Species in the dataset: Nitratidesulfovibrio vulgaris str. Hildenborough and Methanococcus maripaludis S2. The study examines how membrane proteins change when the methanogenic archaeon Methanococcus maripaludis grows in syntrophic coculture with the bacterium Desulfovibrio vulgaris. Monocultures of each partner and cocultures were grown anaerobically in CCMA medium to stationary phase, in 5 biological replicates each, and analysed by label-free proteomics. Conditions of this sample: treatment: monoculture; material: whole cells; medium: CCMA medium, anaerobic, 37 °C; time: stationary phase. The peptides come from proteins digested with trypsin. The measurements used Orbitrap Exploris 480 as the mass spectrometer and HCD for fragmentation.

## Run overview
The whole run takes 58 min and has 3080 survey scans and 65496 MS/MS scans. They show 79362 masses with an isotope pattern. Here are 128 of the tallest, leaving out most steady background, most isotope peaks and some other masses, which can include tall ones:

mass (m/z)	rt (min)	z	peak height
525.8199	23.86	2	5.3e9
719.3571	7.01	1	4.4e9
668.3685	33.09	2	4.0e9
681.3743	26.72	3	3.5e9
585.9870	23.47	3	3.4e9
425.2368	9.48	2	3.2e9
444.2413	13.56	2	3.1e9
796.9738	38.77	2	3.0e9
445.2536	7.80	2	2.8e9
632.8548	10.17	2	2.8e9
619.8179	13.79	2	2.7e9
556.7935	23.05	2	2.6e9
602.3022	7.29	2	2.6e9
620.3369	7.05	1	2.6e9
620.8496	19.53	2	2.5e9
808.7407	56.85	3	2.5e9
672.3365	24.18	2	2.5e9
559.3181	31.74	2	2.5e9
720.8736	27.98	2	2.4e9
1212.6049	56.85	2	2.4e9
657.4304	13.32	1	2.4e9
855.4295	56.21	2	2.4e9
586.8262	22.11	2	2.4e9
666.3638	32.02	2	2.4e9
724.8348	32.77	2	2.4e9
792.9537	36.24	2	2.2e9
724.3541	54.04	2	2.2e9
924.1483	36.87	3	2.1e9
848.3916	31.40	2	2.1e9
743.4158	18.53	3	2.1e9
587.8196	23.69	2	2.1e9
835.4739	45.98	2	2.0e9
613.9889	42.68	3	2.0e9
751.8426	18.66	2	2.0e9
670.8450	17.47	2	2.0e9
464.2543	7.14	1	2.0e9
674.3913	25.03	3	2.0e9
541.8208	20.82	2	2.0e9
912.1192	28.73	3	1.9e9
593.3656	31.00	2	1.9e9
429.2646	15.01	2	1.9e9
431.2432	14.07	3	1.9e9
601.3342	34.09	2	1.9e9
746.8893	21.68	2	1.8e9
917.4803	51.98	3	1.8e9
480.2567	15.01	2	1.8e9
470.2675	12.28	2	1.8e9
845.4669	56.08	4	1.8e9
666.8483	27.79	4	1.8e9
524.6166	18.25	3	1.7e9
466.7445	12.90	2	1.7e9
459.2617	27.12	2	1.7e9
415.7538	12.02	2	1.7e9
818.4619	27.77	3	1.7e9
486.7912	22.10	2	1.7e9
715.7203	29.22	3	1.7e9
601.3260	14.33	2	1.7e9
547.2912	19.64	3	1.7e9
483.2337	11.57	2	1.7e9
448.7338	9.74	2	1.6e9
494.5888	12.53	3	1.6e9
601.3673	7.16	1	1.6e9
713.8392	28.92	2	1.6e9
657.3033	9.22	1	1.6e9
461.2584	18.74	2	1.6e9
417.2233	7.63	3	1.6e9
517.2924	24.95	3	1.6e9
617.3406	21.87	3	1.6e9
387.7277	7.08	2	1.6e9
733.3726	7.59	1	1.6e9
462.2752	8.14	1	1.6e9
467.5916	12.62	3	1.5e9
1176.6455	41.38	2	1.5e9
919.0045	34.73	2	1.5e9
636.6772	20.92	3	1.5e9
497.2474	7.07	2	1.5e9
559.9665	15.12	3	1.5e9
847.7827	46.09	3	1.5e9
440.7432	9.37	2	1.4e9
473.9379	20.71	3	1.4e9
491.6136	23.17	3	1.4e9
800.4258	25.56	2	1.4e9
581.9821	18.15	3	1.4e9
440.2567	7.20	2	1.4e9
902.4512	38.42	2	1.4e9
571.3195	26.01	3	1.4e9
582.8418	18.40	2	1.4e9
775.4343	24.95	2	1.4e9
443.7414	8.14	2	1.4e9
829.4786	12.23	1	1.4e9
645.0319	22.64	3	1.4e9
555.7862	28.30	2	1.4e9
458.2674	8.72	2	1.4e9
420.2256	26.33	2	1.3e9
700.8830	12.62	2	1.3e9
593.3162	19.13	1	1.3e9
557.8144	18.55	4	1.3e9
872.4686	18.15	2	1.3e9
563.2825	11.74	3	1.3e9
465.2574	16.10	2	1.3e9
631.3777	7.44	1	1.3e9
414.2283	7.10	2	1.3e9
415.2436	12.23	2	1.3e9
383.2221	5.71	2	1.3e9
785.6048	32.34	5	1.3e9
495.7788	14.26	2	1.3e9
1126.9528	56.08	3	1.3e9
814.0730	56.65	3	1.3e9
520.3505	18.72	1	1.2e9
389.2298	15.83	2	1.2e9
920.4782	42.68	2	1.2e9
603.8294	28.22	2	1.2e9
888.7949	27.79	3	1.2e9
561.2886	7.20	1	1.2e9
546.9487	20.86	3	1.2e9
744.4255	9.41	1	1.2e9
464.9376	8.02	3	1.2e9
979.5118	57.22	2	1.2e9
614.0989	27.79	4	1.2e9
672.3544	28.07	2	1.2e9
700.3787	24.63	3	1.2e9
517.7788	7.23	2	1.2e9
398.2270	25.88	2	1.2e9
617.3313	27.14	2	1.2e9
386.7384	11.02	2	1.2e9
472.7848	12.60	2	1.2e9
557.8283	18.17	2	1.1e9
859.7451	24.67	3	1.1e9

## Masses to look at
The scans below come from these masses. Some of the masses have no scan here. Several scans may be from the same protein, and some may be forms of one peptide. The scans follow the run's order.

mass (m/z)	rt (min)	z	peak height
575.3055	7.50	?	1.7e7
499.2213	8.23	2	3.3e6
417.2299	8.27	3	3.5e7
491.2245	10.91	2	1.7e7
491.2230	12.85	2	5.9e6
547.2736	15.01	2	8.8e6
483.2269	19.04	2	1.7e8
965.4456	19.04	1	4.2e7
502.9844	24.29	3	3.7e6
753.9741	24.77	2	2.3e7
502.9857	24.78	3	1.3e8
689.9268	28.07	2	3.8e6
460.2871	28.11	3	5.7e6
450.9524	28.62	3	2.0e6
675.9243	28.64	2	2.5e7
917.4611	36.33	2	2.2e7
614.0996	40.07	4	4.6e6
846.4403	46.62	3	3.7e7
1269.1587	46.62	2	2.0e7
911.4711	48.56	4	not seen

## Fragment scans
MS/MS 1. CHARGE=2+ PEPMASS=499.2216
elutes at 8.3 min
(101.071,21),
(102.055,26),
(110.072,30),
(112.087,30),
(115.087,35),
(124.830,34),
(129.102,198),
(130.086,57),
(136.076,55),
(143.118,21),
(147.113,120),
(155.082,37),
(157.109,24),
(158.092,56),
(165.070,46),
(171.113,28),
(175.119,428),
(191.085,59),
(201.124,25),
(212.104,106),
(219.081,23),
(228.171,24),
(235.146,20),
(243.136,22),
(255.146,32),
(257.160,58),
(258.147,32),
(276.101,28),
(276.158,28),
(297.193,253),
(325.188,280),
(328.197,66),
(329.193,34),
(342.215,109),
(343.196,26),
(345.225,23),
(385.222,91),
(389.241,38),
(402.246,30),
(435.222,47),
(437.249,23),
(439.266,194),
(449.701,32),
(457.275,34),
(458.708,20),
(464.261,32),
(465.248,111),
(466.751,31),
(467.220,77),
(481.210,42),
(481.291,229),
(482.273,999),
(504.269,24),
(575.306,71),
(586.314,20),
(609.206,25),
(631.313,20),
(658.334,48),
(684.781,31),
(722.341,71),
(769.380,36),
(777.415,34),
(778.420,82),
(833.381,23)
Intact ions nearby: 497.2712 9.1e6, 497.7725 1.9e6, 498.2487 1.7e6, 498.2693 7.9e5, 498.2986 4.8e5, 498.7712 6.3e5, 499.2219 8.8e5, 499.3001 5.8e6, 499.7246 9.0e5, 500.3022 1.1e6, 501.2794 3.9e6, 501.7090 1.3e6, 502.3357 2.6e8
Peak labels: 129.102 -> y1-H2O | 147.113 -> y1 | 212.104 -> b2-CH4SO | 467.220 -> p-CH4SO 2+ | 575.306 -> y5 | 722.341 -> y6 | 130.086 -> y1-NH3 | 389.241 -> y3 | 258.147 -> y2-H2O | 276.158 -> y2 | 276.101 -> b2 | 102.055 -> imm E | 609.206 -> b5 | 504.269 -> y4 | 833.381 -> y7-NH3 | 101.071 -> imm Q
Likeliest peptide: M(ox)QM(ox)ADLEK (0.90)
Protein: DNA-directed RNA polymerase subunit Rpo1C (rpo1C, Q6LXI7)

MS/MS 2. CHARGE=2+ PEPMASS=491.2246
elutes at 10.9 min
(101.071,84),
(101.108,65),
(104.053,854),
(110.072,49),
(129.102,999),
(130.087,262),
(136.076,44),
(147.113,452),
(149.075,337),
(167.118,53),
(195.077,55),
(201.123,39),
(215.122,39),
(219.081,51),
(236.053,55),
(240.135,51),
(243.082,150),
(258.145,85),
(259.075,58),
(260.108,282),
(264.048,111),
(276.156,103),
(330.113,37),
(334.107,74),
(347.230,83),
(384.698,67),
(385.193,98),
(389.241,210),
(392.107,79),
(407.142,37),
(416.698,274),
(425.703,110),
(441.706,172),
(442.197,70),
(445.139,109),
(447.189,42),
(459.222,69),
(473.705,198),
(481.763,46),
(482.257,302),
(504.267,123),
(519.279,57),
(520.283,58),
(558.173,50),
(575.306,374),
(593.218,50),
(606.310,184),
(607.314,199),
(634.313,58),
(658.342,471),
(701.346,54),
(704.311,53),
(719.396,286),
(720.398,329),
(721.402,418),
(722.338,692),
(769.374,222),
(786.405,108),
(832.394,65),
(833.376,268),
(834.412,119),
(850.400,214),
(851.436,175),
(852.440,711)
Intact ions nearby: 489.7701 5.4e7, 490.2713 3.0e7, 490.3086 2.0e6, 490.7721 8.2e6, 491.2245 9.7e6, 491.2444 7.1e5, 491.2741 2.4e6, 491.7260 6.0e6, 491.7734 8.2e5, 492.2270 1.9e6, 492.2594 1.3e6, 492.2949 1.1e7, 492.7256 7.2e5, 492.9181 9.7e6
Against scan 1, the neutral mass is about 15.99 Da lighter. Recurring here: scan 1's y1, y2, y3, y4, y5 and y6. Shifted by that mass: scan 1's b2 to 260.108.
Peak labels: 129.102 -> y1-H2O | 104.053 -> imm M | 722.338 -> y6 | 658.342 -> y6-CH4SO | 147.113 -> y1 | 575.306 -> y5 | 260.108 -> b2 | 416.698 -> y7-H2O 2+ | 833.376 -> y7-NH3 | 130.087 -> y1-NH3 | 850.400 -> y7 | 389.241 -> y3 | 243.082 -> b2-NH3 | 504.267 -> y4 | 425.703 -> y7 2+ | 786.405 -> y7-CH4SO | 276.156 -> y2 | 258.145 -> y2-H2O | 101.071 -> imm Q | 334.107 -> internal M(ox)AD | 459.222 -> p-CH4SO 2+ | 832.394 -> y7-H2O | 101.108 -> imm K | 447.189 -> internal M(ox)ADL | 407.142 -> b3
Likeliest peptide: MQM(ox)ADLEK (0.99)
Protein: DNA-directed RNA polymerase subunit Rpo1C (rpo1C, Q6LXI7)
Apparently also in the isolation window: KMISGDSLK/2 at m/z 489.77, with 347.230 -> y3 | 519.279 -> y5 | 606.310 -> y6 | 719.396 -> y7

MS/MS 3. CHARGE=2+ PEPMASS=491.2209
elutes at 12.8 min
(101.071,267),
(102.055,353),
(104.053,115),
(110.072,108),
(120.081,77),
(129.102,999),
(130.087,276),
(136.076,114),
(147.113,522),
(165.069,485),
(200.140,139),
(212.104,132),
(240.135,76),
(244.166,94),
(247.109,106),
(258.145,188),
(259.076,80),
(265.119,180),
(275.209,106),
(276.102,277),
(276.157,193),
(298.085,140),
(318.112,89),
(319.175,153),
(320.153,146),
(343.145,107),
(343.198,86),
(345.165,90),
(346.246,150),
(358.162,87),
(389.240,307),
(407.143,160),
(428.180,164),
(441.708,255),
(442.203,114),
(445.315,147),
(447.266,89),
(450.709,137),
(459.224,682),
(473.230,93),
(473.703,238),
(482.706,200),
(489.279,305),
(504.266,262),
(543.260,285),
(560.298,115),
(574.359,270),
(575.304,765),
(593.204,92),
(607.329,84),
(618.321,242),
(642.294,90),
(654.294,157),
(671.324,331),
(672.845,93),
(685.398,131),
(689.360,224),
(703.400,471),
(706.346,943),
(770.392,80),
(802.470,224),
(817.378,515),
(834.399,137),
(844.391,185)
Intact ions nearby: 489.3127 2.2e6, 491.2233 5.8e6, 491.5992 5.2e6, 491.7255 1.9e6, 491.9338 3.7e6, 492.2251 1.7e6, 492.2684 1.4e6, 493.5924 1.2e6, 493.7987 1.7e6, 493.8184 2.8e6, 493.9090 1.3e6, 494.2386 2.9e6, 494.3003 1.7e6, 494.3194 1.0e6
Same precursor as scan 2, but 2 min later. A modification may sit on another residue here, which would move the fragments between the two sites. The peaks in common include scan 2's b3, y1, y2, y3, y4 and y5.
Peak labels: 129.102 -> y1-H2O | 706.346 -> y6 | 575.304 -> y5 | 459.224 -> p-CH4SO 2+ | 147.113 -> y1 | 817.378 -> y7-NH3 | 102.055 -> imm E | 389.240 -> y3 | 276.102 -> b2 | 130.087 -> y1-NH3 | 101.071 -> imm Q | 504.266 -> y4 | 482.706 -> p-NH3 2+ | 276.157 -> y2 | 258.145 -> y2-H2O | 407.143 -> b3 | 834.399 -> y7 | 212.104 -> b2-CH4SO | 104.053 -> imm M | 343.145 -> b3-CH4SO | 593.204 -> b5 | 642.294 -> b6-CH4SO | 345.165 -> y6-NH3 2+ | 318.112 -> internal MAD | 358.162 -> internal DLE | 259.076 -> b2-NH3
Likeliest peptide: M(ox)QMADLEK (0.90)
Protein: DNA-directed RNA polymerase subunit Rpo1C (rpo1C, Q6LXI7)
Apparently also in the isolation window: EYAEGISGR/2 at m/z 491.24, with 319.175 -> y3 | 489.279 -> y5 | 618.321 -> y6 | 689.360 -> y7

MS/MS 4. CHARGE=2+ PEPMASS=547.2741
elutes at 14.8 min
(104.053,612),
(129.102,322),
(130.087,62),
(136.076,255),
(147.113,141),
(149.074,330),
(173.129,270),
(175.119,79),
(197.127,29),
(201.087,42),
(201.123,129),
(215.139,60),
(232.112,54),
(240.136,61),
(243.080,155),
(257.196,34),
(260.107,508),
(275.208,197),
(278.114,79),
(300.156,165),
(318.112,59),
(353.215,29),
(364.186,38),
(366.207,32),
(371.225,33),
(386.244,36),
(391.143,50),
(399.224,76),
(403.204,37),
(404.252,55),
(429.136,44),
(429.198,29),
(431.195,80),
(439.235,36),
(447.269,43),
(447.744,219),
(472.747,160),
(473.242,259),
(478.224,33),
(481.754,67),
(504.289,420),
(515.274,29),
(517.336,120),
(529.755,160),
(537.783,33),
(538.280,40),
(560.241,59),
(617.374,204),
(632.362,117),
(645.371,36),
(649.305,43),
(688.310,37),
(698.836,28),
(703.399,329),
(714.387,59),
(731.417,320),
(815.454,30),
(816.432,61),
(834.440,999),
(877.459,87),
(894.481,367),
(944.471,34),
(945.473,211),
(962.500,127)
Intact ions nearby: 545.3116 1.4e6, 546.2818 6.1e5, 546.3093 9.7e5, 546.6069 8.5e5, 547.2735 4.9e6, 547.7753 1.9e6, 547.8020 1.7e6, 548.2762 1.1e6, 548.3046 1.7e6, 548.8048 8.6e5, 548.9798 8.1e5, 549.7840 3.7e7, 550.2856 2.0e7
Relative to scan 2, this peptide measures about 112.10 Da heavier. Recurring here: scan 2's b2 and y1. Moved by the same mass, divided by the ion's charge: scan 2's y6 to 834.440 (y7 here), y7 to 962.500 (y8 here), y7 2+ to 481.754 (y8 2+ here).
Peak labels: 834.440 -> y7 | 104.053 -> imm M | 260.107 -> b2 | 703.399 -> y6 | 129.102 -> y1-H2O | 473.242 -> y8-NH3 2+ | 945.473 -> y8-NH3 | 275.208 -> y2 | 300.156 -> internal ADL | 472.747 -> y8-H2O 2+ | 243.080 -> b2-NH3 | 147.113 -> y1 | 962.500 -> y8 | 517.336 -> y4 | 632.362 -> y5 | 431.195 -> internal MADL | 481.754 -> y8 2+ | 130.087 -> y1-NH3 | 816.432 -> y7-H2O | 318.112 -> internal MAD | 404.252 -> y3 | 232.112 -> a2 | 391.143 -> b3 | 386.244 -> y3-H2O | 257.196 -> y2-H2O | 429.198 -> internal ADLE
Likeliest peptide: MQMADLEKK (0.99)
Protein: DNA-directed RNA polymerase subunit Rpo1C (rpo1C, Q6LXI7)
Apparently also in the isolation window: SLYNLGGSKR/2 at m/z 547.80, with 175.119 -> y1 | 201.123 -> b2 | 364.186 -> b3 | 447.269 -> y4 | 504.289 -> y5 | 617.374 -> y6 | 731.417 -> y7 | 894.481 -> y8

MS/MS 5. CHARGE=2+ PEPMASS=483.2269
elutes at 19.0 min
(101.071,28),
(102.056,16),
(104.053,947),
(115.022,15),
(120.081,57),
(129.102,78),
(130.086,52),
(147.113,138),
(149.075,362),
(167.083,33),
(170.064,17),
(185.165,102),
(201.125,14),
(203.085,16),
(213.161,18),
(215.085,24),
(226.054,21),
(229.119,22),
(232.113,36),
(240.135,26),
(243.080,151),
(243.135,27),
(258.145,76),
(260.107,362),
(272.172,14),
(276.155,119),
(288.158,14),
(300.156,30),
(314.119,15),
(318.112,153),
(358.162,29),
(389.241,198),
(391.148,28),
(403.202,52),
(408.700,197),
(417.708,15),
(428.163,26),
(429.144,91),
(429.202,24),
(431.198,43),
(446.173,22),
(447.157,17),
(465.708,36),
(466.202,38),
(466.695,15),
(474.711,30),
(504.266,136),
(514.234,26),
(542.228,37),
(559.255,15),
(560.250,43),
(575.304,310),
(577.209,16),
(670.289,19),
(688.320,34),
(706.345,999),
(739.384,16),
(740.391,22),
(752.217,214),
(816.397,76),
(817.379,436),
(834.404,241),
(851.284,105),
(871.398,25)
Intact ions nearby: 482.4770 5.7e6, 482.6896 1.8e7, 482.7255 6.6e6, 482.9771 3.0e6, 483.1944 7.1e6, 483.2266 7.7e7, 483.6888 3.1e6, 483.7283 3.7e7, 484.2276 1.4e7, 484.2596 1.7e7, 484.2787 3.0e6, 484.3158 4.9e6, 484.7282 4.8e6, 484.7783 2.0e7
Against scan 3, this peptide measures about 15.99 Da lighter. Shared peaks include scan 3's y1, y2, y3, y4, y5, y6 and y7. Moved by the same mass: that scan's b2 to 260.107, b3 to 391.148, b5 to 577.209.
Peak labels: 706.345 -> y6 | 104.053 -> imm M | 817.379 -> y7-NH3 | 260.107 -> b2 | 575.304 -> y5 | 834.404 -> y7 | 389.241 -> y3 | 408.700 -> y7-H2O 2+ | 318.112 -> internal MAD | 243.080 -> b2-NH3 | 147.113 -> y1 | 504.266 -> y4 | 276.155 -> y2 | 129.102 -> y1-H2O | 816.397 -> y7-H2O | 258.145 -> y2-H2O | 130.086 -> y1-NH3 | 431.198 -> internal MADL | 232.113 -> a2 | 474.711 -> p-NH3 2+ | 300.156 -> internal ADL | 358.162 -> internal DLE | 391.148 -> b3 | 101.071 -> imm Q | 243.135 -> internal LE | 229.119 -> internal DL | 446.173 -> internal QMAD | 102.056 -> imm E | 577.209 -> b5 | 203.085 -> internal MA | 417.708 -> y7 2+ | 201.125 -> internal DL-CO | 288.158 -> y5 2+
Likeliest peptide: MQMADLEK (0.99)
Protein: DNA-directed RNA polymerase subunit Rpo1C (rpo1C, Q6LXI7)

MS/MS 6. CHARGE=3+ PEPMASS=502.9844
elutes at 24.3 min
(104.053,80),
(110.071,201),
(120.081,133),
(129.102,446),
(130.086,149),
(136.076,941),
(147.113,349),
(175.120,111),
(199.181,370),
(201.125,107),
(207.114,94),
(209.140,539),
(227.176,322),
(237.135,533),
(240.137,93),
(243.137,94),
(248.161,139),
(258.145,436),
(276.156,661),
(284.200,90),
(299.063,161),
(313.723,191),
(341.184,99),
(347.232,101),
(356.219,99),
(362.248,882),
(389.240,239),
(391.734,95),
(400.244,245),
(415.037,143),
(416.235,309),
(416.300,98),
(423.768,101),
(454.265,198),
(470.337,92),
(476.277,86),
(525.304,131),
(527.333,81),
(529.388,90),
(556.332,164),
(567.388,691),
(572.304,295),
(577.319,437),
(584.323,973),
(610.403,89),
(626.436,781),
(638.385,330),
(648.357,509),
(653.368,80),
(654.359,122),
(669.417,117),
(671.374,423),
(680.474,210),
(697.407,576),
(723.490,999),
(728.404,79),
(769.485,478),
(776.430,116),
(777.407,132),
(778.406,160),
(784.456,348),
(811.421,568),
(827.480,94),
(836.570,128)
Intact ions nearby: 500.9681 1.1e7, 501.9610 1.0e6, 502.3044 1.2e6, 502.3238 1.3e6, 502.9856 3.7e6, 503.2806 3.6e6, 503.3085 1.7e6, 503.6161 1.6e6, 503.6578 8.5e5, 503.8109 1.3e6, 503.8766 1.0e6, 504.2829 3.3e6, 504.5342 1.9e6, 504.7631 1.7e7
Peak labels: 723.490 -> y6 | 362.248 -> y6 2+ | 626.436 -> y5 | 671.374 -> b6 | 784.456 -> b7 | 572.304 -> b5 | 313.723 -> y5 2+ | 836.570 -> y7 | 175.120 -> y1 | 416.300 -> y3 | 243.137 -> b4 2+ | 529.388 -> y4 | 653.368 -> b6-H2O
Likeliest peptide: KLENSVLPPLLKR (0.99)
Protein: DNA-directed RNA polymerase subunit Rpo1C (rpo1C, Q6LXI7)
Apparently also in the isolation window: KGMVPAIYATEVTK/3 at m/z 503.28, with 147.113 -> y1 | 248.161 -> y2 | 347.232 -> y3 | 416.235 -> b4 | 577.319 -> y5 | 584.323 -> b6 | 648.357 -> y6 | 697.407 -> b7 | 811.421 -> y7

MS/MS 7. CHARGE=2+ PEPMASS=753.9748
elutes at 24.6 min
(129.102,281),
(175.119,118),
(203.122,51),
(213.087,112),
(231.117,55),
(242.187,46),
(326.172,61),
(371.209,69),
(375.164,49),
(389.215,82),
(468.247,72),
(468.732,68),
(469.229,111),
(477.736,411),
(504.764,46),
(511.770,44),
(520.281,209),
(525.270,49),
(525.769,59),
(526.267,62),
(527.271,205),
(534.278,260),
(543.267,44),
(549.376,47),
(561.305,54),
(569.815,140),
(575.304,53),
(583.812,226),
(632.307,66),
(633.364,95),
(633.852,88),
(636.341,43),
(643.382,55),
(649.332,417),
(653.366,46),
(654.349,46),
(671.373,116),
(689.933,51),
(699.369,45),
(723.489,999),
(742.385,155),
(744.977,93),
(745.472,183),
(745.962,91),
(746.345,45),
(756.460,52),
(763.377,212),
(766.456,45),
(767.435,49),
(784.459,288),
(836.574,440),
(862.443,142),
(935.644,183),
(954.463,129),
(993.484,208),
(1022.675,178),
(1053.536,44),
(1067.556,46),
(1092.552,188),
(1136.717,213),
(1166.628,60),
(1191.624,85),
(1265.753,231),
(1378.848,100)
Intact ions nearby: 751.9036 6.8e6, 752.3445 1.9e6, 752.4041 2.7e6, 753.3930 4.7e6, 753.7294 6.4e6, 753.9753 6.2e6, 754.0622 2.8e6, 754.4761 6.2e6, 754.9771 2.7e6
The same neutral mass as scan 6, in a different charge state and at about the same time. The peaks in common include that scan's b6, b7, y1, y6 and y7.
Peak labels: 723.489 -> y6 | 836.574 -> y7 | 784.459 -> b7 | 1265.753 -> y11 | 1136.717 -> y10 | 935.644 -> y8 | 1022.675 -> y9 | 175.119 -> y1 | 671.373 -> b6 | 1378.848 -> y12 | 468.247 -> b4-NH3 | 643.382 -> a6 | 756.460 -> a7 | 689.933 -> y12 2+ | 767.435 -> b7-NH3 | 549.376 -> internal PPLLK | 654.349 -> b6-NH3 | 653.366 -> b6-H2O | 242.187 -> b2
Likeliest peptide: KLENSVLPPLLKR (0.99)
Protein: DNA-directed RNA polymerase subunit Rpo1C (rpo1C, Q6LXI7)
Apparently also in the isolation window: RVDKENPDIVVMVNPYNQK/3 at m/z 753.40, with 389.215 -> y3 | 649.332 -> y5 | 742.385 -> b6 | 763.377 -> y6 | 862.443 -> y7 | 954.463 -> b8 | 993.484 -> y8 | 1067.556 -> b9 | 1092.552 -> y9 | 1191.624 -> y10

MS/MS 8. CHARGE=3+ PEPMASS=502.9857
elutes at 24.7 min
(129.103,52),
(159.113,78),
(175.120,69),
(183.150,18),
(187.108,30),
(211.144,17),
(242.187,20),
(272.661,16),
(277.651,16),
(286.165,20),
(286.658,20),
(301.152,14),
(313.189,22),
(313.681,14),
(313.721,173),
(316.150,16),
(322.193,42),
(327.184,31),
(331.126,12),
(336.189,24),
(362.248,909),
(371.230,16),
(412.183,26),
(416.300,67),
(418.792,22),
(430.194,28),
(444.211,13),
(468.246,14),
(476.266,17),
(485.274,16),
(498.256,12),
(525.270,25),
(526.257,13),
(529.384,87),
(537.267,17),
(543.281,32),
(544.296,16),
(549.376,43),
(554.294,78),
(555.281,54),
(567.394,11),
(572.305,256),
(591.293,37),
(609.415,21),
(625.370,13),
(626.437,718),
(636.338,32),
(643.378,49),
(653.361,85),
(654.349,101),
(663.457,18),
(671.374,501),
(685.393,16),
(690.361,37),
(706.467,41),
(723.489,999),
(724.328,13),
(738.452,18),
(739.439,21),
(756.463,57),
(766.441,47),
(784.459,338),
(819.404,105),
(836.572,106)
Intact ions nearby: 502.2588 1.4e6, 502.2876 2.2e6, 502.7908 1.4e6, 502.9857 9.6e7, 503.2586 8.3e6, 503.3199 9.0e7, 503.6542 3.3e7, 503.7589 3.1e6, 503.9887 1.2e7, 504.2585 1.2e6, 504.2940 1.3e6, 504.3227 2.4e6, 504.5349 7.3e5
Same neutral mass as scan 7, at another charge and at about the same time. The peaks in common include scan 7's b2, b6, b7, y1, y6 and y7.
Peak labels: 723.489 -> y6 | 362.248 -> y6 2+ | 626.437 -> y5 | 671.374 -> b6 | 784.459 -> b7 | 572.305 -> b5 | 313.721 -> y5 2+ | 836.572 -> y7 | 654.349 -> b6-NH3 | 529.384 -> y4 | 653.361 -> b6-H2O | 554.294 -> b5-H2O | 175.120 -> y1 | 416.300 -> y3 | 756.463 -> a7 | 555.281 -> b5-NH3 | 643.378 -> a6 | 766.441 -> b7-H2O | 549.376 -> internal PPLLK | 706.467 -> y6-NH3 | 327.184 -> b6-H2O 2+ | 430.194 -> internal ENSV | 336.189 -> b6 2+ | 418.792 -> y7 2+ | 609.415 -> y5-NH3 | 286.658 -> b5 2+ | 242.187 -> b2 | 183.150 -> internal LP-CO | 211.144 -> internal LP | 485.274 -> b4 | 371.230 -> b3 | 277.651 -> b5-H2O 2+ | 468.246 -> b4-NH3 | 301.152 -> internal NSV | 444.211 -> internal LENS | 331.126 -> internal ENS
Likeliest peptide: KLENSVLPPLLKR (0.99)
Protein: DNA-directed RNA polymerase subunit Rpo1C (rpo1C, Q6LXI7)
Apparently also in the isolation window: SVEVDLMGR/2 at m/z 503.26, with 187.108 -> b2 | 316.150 -> b3 | 476.266 -> y4 | 591.293 -> y5 | 690.361 -> y6 | 819.404 -> y7

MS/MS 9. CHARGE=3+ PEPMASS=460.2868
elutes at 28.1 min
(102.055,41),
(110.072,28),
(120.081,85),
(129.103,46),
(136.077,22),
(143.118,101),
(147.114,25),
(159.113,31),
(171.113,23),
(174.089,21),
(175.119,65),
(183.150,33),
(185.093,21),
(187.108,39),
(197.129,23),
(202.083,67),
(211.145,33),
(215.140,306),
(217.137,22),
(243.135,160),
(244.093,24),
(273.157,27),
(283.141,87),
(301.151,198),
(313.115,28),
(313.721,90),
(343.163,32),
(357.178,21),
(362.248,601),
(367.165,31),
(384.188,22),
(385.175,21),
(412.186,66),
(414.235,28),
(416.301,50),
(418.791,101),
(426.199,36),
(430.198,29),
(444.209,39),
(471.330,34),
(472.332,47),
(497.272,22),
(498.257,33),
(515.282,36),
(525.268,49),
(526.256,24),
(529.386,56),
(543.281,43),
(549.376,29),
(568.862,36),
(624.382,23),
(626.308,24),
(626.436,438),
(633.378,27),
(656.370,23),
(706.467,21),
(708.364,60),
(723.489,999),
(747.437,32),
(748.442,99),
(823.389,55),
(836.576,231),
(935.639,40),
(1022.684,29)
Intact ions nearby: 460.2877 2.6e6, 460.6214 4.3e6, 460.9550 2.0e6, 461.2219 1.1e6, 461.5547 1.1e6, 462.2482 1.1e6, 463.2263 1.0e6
Against scan 6, the neutral mass is about 128.09 Da lighter. The peaks in common include scan 6's y1, y3, y4, y5, y5 2+, y6, y6 2+ and y7. Moved by the same mass: scan 6's b5 to 444.209 (b4 here), b6 to 543.281 (b5 here), b7 to 656.370 (b6 here).
Peak labels: 723.489 -> y6 | 362.248 -> y6 2+ | 626.436 -> y5 | 215.140 -> a2 | 836.576 -> y7 | 301.151 -> internal NSV | 243.135 -> b2 | 418.791 -> y7 2+ | 313.721 -> y5 2+ | 283.141 -> internal NSV-H2O | 202.083 -> internal NS | 175.119 -> y1 | 529.386 -> y4 | 416.301 -> y3 | 525.268 -> b5-H2O | 543.281 -> b5 | 102.055 -> imm E | 935.639 -> y8 | 444.209 -> b4 | 187.108 -> internal SV | 515.282 -> a5 | 426.199 -> b4-H2O | 568.862 -> y10 2+ | 183.150 -> internal LP-CO | 211.145 -> internal LP | 159.113 -> internal SV-CO | 549.376 -> internal PPLLK | 1022.684 -> y9 | 430.198 -> internal ENSV | 414.235 -> internal NSVL | 633.378 -> y11 2+ | 244.093 -> internal EN | 526.256 -> b5-NH3 | 656.370 -> b6 | 624.382 -> y11-H2O 2+ | 706.467 -> y6-NH3 | 357.178 -> b3 | 174.089 -> internal NS-CO
Likeliest peptide: LENSVLPPLLKR (0.99)
Protein: DNA-directed RNA polymerase subunit Rpo1C (rpo1C, Q6LXI7)

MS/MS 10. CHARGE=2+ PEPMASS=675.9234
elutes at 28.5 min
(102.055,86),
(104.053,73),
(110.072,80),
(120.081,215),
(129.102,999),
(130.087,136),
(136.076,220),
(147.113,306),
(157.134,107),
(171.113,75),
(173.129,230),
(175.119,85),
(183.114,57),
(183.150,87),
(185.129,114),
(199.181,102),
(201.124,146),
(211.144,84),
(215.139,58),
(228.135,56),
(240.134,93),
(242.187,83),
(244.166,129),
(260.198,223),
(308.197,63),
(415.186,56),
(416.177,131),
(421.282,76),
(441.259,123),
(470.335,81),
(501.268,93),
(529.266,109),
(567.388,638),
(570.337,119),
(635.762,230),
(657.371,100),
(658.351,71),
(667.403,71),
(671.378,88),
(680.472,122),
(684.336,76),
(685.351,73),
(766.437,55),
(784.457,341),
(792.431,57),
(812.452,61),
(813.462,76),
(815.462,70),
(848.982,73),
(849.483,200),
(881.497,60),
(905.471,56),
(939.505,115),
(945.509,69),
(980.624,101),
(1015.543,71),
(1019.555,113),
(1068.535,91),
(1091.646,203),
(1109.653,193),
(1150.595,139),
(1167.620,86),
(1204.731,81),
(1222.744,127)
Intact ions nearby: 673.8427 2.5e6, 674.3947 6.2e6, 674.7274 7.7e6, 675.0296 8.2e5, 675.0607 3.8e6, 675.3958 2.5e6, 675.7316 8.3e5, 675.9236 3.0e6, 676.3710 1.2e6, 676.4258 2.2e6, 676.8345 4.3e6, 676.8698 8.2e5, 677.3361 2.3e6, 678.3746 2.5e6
Against scan 6, this peptide measures about 156.10 Da lighter. Recurring here: that scan's b6 and b7. Shifted by that mass: scan 6's y3 to 260.198 (y2 here), y5 to 470.335 (y4 here), y6 to 567.388 (y5 here), y7 to 680.472 (y6 here).
Peak labels: 129.102 -> y1-H2O | 567.388 -> y5 | 784.457 -> b7 | 147.113 -> y1 | 260.198 -> y2 | 1091.646 -> b10 | 1109.653 -> y10 | 130.087 -> y1-NH3 | 1222.744 -> y11 | 441.259 -> b8 2+ | 680.472 -> y6 | 980.624 -> y9 | 671.378 -> b6 | 102.055 -> imm E | 242.187 -> b2 | 1204.731 -> b11 | 470.335 -> y4 | 421.282 -> internal LPPL | 667.403 -> p-NH3 2+ | 308.197 -> internal LPP
Likeliest peptide: KLENSVLPPLLK (0.99)
Protein: DNA-directed RNA polymerase subunit Rpo1C (rpo1C, Q6LXI7)

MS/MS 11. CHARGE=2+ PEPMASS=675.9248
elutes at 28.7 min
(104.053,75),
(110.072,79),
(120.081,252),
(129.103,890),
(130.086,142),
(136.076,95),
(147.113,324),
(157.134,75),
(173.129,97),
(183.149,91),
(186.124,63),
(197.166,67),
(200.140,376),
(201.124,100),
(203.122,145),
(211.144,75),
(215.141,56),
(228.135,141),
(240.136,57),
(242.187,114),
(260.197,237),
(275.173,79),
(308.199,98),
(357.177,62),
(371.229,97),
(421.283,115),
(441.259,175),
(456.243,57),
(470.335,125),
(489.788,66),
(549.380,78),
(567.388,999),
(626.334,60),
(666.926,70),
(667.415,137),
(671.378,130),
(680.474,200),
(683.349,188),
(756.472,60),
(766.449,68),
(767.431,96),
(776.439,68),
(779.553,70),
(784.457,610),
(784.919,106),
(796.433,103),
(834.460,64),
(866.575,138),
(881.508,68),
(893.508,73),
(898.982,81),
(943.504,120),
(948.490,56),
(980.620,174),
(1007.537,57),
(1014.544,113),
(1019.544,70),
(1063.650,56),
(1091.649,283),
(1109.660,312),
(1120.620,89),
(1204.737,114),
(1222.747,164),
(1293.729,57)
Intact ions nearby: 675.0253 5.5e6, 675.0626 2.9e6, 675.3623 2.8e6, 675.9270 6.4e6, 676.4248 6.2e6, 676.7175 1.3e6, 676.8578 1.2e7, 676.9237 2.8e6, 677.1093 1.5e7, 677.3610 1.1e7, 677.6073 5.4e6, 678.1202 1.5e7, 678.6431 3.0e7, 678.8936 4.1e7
Same precursor as scan 10 and at about the same time. Shared peaks include that scan's y1, y2, y4, y5, y6, y9, y10 and y11.
Peak labels: 567.388 -> y5 | 129.103 -> y1-H2O | 784.457 -> b7 | 147.113 -> y1 | 1109.660 -> y10 | 1091.649 -> b10 | 260.197 -> y2 | 680.474 -> y6 | 441.259 -> b8 2+ | 980.620 -> y9 | 1222.747 -> y11 | 130.086 -> y1-NH3 | 866.575 -> y8 | 667.415 -> p-NH3 2+ | 671.378 -> b6 | 470.335 -> y4 | 421.283 -> internal LPPL | 1204.737 -> b11 | 242.187 -> b2 | 308.199 -> internal LPP | 371.229 -> b3 | 767.431 -> b7-NH3 | 183.149 -> internal LP-CO | 211.144 -> internal LP | 666.926 -> p-H2O 2+ | 881.508 -> b8 | 766.449 -> b7-H2O | 489.788 -> b9 2+ | 357.177 -> internal LEN | 1063.650 -> a10
Likeliest peptide: KLENSVLPPLLK (0.99)
Protein: DNA-directed RNA polymerase subunit Rpo1C (rpo1C, Q6LXI7)

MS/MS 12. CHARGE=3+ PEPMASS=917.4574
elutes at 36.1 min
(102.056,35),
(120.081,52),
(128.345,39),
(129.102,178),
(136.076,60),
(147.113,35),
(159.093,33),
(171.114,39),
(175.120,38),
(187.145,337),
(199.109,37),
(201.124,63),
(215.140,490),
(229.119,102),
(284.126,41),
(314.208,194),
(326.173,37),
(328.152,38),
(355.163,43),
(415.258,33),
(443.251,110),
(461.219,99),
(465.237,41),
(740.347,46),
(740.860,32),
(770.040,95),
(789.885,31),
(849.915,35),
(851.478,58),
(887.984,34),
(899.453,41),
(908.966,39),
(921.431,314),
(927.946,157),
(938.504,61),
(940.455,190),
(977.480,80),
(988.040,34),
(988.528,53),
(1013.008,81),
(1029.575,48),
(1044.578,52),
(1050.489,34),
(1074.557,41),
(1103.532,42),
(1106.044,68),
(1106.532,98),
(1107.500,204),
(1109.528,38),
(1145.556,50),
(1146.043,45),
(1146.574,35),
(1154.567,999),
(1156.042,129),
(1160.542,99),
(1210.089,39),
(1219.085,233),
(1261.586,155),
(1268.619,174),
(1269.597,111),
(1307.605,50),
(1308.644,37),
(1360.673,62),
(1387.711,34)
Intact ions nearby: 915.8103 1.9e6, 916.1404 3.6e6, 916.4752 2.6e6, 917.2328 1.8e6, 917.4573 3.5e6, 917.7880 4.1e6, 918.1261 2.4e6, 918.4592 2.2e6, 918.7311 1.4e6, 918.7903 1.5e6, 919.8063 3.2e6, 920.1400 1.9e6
Peak labels: no assignments
Likeliest peptide: none found

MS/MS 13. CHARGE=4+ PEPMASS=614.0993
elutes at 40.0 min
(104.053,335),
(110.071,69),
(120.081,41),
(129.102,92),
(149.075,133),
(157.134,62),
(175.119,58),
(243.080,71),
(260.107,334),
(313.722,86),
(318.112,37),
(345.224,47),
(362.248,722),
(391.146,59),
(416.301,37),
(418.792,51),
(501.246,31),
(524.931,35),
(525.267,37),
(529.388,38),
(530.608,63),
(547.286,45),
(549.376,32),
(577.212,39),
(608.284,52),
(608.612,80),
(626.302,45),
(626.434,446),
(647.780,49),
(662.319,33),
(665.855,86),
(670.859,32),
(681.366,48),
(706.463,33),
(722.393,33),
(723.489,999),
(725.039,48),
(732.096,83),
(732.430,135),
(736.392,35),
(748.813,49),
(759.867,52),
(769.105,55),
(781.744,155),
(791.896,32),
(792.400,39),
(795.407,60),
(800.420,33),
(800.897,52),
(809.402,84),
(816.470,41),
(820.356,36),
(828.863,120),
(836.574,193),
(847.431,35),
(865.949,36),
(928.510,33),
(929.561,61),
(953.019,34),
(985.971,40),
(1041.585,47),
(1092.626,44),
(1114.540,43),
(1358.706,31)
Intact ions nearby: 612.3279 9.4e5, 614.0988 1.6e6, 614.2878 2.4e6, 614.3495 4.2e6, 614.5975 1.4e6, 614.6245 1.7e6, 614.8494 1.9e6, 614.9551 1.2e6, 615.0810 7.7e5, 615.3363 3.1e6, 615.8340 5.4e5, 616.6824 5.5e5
Relative to scan 8, the neutral mass is about 946.43 Da heavier. Shared peaks include that scan's y3, y4, y5, y5 2+, y6, y6 2+, y7 and y7 2+. Shifted by that mass, divided by the ion's charge: scan 8's b5 2+ to 759.867 (b13 2+ here), b6 2+ to 809.402 (b14 2+ here).
Peak labels: 723.489 -> y6 | 362.248 -> y6 2+ | 626.434 -> y5 | 104.053 -> imm M | 260.107 -> b2 | 836.574 -> y7 | 732.430 -> y19 3+ isotope | 313.722 -> y5 2+ | 809.402 -> b14 2+ | 732.096 -> y19 3+ | 243.080 -> b2-NH3 | 391.146 -> b3 | 175.119 -> y1 | 800.897 -> b14-NH3 2+ | 759.867 -> b13 2+ | 418.792 -> y7 2+ | 577.212 -> b5 | 529.388 -> y4 | 318.112 -> internal MAD | 416.301 -> y3 | 865.949 -> b15 2+ | 706.463 -> y6-NH3 | 549.376 -> internal PPLLK
Likeliest peptide: MQMADLEKKLENSVLPPLLKR (0.99)
Protein: DNA-directed RNA polymerase subunit Rpo1C (rpo1C, Q6LXI7)

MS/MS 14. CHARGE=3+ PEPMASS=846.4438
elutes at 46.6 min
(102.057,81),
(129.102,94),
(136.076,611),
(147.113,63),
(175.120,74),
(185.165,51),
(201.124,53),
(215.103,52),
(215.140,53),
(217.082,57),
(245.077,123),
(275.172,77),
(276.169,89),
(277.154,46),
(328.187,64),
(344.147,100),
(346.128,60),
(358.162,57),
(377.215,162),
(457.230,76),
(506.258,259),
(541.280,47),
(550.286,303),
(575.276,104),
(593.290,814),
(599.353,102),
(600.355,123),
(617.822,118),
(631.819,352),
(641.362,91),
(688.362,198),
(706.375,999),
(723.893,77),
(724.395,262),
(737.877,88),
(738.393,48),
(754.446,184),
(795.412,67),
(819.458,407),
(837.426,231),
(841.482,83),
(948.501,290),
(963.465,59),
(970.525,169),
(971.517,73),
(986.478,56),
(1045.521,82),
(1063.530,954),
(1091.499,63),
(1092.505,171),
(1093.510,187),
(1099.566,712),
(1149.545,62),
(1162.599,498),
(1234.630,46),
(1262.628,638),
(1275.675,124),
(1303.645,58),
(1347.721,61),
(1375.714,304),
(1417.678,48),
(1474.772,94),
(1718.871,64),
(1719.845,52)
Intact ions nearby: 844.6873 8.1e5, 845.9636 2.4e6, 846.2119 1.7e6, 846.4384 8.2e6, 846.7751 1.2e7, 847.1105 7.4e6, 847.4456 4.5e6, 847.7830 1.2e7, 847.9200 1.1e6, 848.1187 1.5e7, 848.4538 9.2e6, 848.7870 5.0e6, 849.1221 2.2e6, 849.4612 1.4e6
Peak labels: 706.375 -> y6 | 1063.530 -> y9 | 593.290 -> y5 | 1099.566 -> b9 | 1262.628 -> b10 | 136.076 -> imm Y | 1162.599 -> y10 | 819.458 -> y7 | 631.819 -> b10 2+ | 1375.714 -> b11 | 550.286 -> b9 2+ | 948.501 -> y8 | 506.258 -> y4 | 688.362 -> b11 2+ | 754.446 -> b6 | 970.525 -> b8 | 377.215 -> y3 | 1275.675 -> y11 | 245.077 -> internal DE | 575.276 -> y5-H2O | 344.147 -> internal VDE | 1474.772 -> b12 | 641.362 -> b5 | 276.169 -> y2 | 841.482 -> b7 | 1045.521 -> y9-H2O | 102.057 -> imm E | 457.230 -> internal LVDE | 175.120 -> y1 | 795.412 -> b13 2+ | 328.187 -> internal LVD | 1347.721 -> a11 | 346.128 -> internal SEE | 217.082 -> internal SE | 358.162 -> internal DEI | 201.124 -> internal IS | 215.103 -> internal VD | 541.280 -> b9-H2O 2+ | 1234.630 -> a10 | 277.154 -> internal YL
Likeliest peptide: ILREEISEEYLVDEIISETTR (0.99)
Protein: DNA-directed RNA polymerase subunit Rpo1C (rpo1C, Q6LXI7)

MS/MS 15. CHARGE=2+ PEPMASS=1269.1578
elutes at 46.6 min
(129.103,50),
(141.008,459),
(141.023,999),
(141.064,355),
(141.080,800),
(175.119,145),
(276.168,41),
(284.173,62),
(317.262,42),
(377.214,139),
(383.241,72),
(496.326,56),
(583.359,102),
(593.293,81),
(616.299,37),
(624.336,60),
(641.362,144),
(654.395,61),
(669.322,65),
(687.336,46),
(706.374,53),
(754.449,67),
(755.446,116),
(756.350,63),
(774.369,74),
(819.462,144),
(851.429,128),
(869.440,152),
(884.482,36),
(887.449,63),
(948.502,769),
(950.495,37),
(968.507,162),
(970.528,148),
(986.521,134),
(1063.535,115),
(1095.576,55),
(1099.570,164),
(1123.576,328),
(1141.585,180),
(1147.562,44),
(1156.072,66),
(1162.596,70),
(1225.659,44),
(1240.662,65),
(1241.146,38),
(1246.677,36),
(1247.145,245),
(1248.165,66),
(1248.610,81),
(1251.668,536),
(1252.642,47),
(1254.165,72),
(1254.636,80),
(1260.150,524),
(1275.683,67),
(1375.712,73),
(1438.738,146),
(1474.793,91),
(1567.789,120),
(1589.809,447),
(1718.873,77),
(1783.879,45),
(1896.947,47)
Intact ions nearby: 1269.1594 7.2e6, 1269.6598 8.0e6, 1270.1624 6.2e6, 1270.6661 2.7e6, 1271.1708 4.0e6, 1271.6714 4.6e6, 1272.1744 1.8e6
Same neutral mass as scan 14, in a different charge state and at about the same time. The peaks in common include scan 14's y3, y5, y6, y7, y8, y9, y10 and y11.
Peak labels: 948.502 -> y8 | 1260.150 -> p-H2O 2+ | 1589.809 -> b13 | 1099.570 -> b9 | 970.528 -> b8 | 1438.738 -> y12 | 175.119 -> y1 | 819.462 -> y7 | 641.362 -> b5 | 377.214 -> y3 | 1567.789 -> y13 | 1063.535 -> y9 | 1474.793 -> b12 | 593.293 -> y5 | 1718.873 -> b14 | 1375.712 -> b11 | 1162.596 -> y10 | 1275.683 -> y11 | 754.449 -> b6 | 1156.072 -> y19 2+ | 624.336 -> b5-NH3 | 706.374 -> y6 | 1896.947 -> y16 | 1783.879 -> y15 | 1147.562 -> y19-NH3 2+ | 276.168 -> y2
Likeliest peptide: ILREEISEEYLVDEIISETTR (0.99)
Protein: DNA-directed RNA polymerase subunit Rpo1C (rpo1C, Q6LXI7)

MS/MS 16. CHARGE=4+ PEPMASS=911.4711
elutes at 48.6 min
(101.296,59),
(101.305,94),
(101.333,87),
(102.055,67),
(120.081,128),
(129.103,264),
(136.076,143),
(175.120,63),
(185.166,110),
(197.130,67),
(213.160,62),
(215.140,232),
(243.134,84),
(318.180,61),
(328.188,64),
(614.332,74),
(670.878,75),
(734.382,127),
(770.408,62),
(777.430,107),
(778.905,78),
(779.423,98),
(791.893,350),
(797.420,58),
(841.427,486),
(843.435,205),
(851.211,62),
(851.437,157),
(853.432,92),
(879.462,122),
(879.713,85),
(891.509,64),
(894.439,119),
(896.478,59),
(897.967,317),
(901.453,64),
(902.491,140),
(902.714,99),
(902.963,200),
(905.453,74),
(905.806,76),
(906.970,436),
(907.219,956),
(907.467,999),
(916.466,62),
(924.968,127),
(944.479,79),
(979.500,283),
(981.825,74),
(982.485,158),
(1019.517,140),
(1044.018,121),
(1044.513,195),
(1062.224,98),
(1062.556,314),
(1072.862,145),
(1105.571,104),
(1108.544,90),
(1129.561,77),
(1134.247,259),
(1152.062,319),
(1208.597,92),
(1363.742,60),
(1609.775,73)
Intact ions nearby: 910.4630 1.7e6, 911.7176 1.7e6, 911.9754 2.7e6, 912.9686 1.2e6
Peak labels: 907.467 -> p-NH3 4+ isotope | 907.219 -> p-NH3 4+ | 841.427 -> y14 2+ | 906.970 -> p-H2O 4+ | 791.893 -> y13 2+ | 1152.062 -> y19 2+ | 897.967 -> y15 2+ | 1062.556 -> y26 3+ isotope | 979.500 -> y16 2+ | 1134.247 -> y28 3+ | 215.140 -> a2 | 843.435 -> b14 2+ | 1044.513 -> y17 2+ isotope | 136.076 -> imm Y | 1019.517 -> y25 3+ | 734.382 -> y12 2+ | 924.968 -> b15 2+ | 1044.018 -> y17 2+ | 185.166 -> internal LV-CO | 1062.224 -> y26 3+ | 1208.597 -> y20 2+ | 1108.544 -> y18 2+ | 243.134 -> b2 | 778.905 -> b13 2+ | 670.878 -> b11 2+ | 614.332 -> b10 2+ | 981.825 -> y24 3+ | 102.055 -> a1 | 328.188 -> internal LVD | 175.120 -> y1 | 770.408 -> b13-NH3 2+ | 213.160 -> internal LV | 916.466 -> b23 3+
Likeliest peptide: ELSEKILREEISEEYLVDEIISETTRAYER (0.99)
Protein: DNA-directed RNA polymerase subunit Rpo1C (rpo1C, Q6LXI7)

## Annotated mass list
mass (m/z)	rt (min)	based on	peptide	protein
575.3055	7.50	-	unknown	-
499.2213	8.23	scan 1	M(ox)QM(ox)ADLEK	rpo1C
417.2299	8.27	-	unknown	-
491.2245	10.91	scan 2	MQM(ox)ADLEK	rpo1C
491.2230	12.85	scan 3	M(ox)QMADLEK	rpo1C
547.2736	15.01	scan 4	MQMADLEKK	rpo1C
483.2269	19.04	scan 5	MQMADLEK	rpo1C
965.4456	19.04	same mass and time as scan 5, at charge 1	MQMADLEK	rpo1C
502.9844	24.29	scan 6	KLENSVLPPLLKR	rpo1C
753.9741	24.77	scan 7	KLENSVLPPLLKR	rpo1C
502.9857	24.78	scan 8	KLENSVLPPLLKR	rpo1C
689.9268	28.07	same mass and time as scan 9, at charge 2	LENSVLPPLLKR	rpo1C
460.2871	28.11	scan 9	LENSVLPPLLKR	rpo1C
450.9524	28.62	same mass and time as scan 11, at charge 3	KLENSVLPPLLK	rpo1C
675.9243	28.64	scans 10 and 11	KLENSVLPPLLK	rpo1C
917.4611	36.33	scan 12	unknown	-
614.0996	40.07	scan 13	MQMADLEKKLENSVLPPLLKR	rpo1C
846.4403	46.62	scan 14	ILREEISEEYLVDEIISETTR	rpo1C
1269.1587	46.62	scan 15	ILREEISEEYLVDEIISETTR	rpo1C
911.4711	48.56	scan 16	ELSEKILREEISEEYLVDEIISETTRAYER	rpo1C

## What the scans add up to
- Scans 1, 2, 3, 4, 5, 6, 7, 8, 9, 10, 11, 13, 14, 15 and 16: 8 peptides of DNA-directed RNA polymerase subunit Rpo1C (rpo1C, Q6LXI7). These scans cover residues 1-51 of its 386 residues.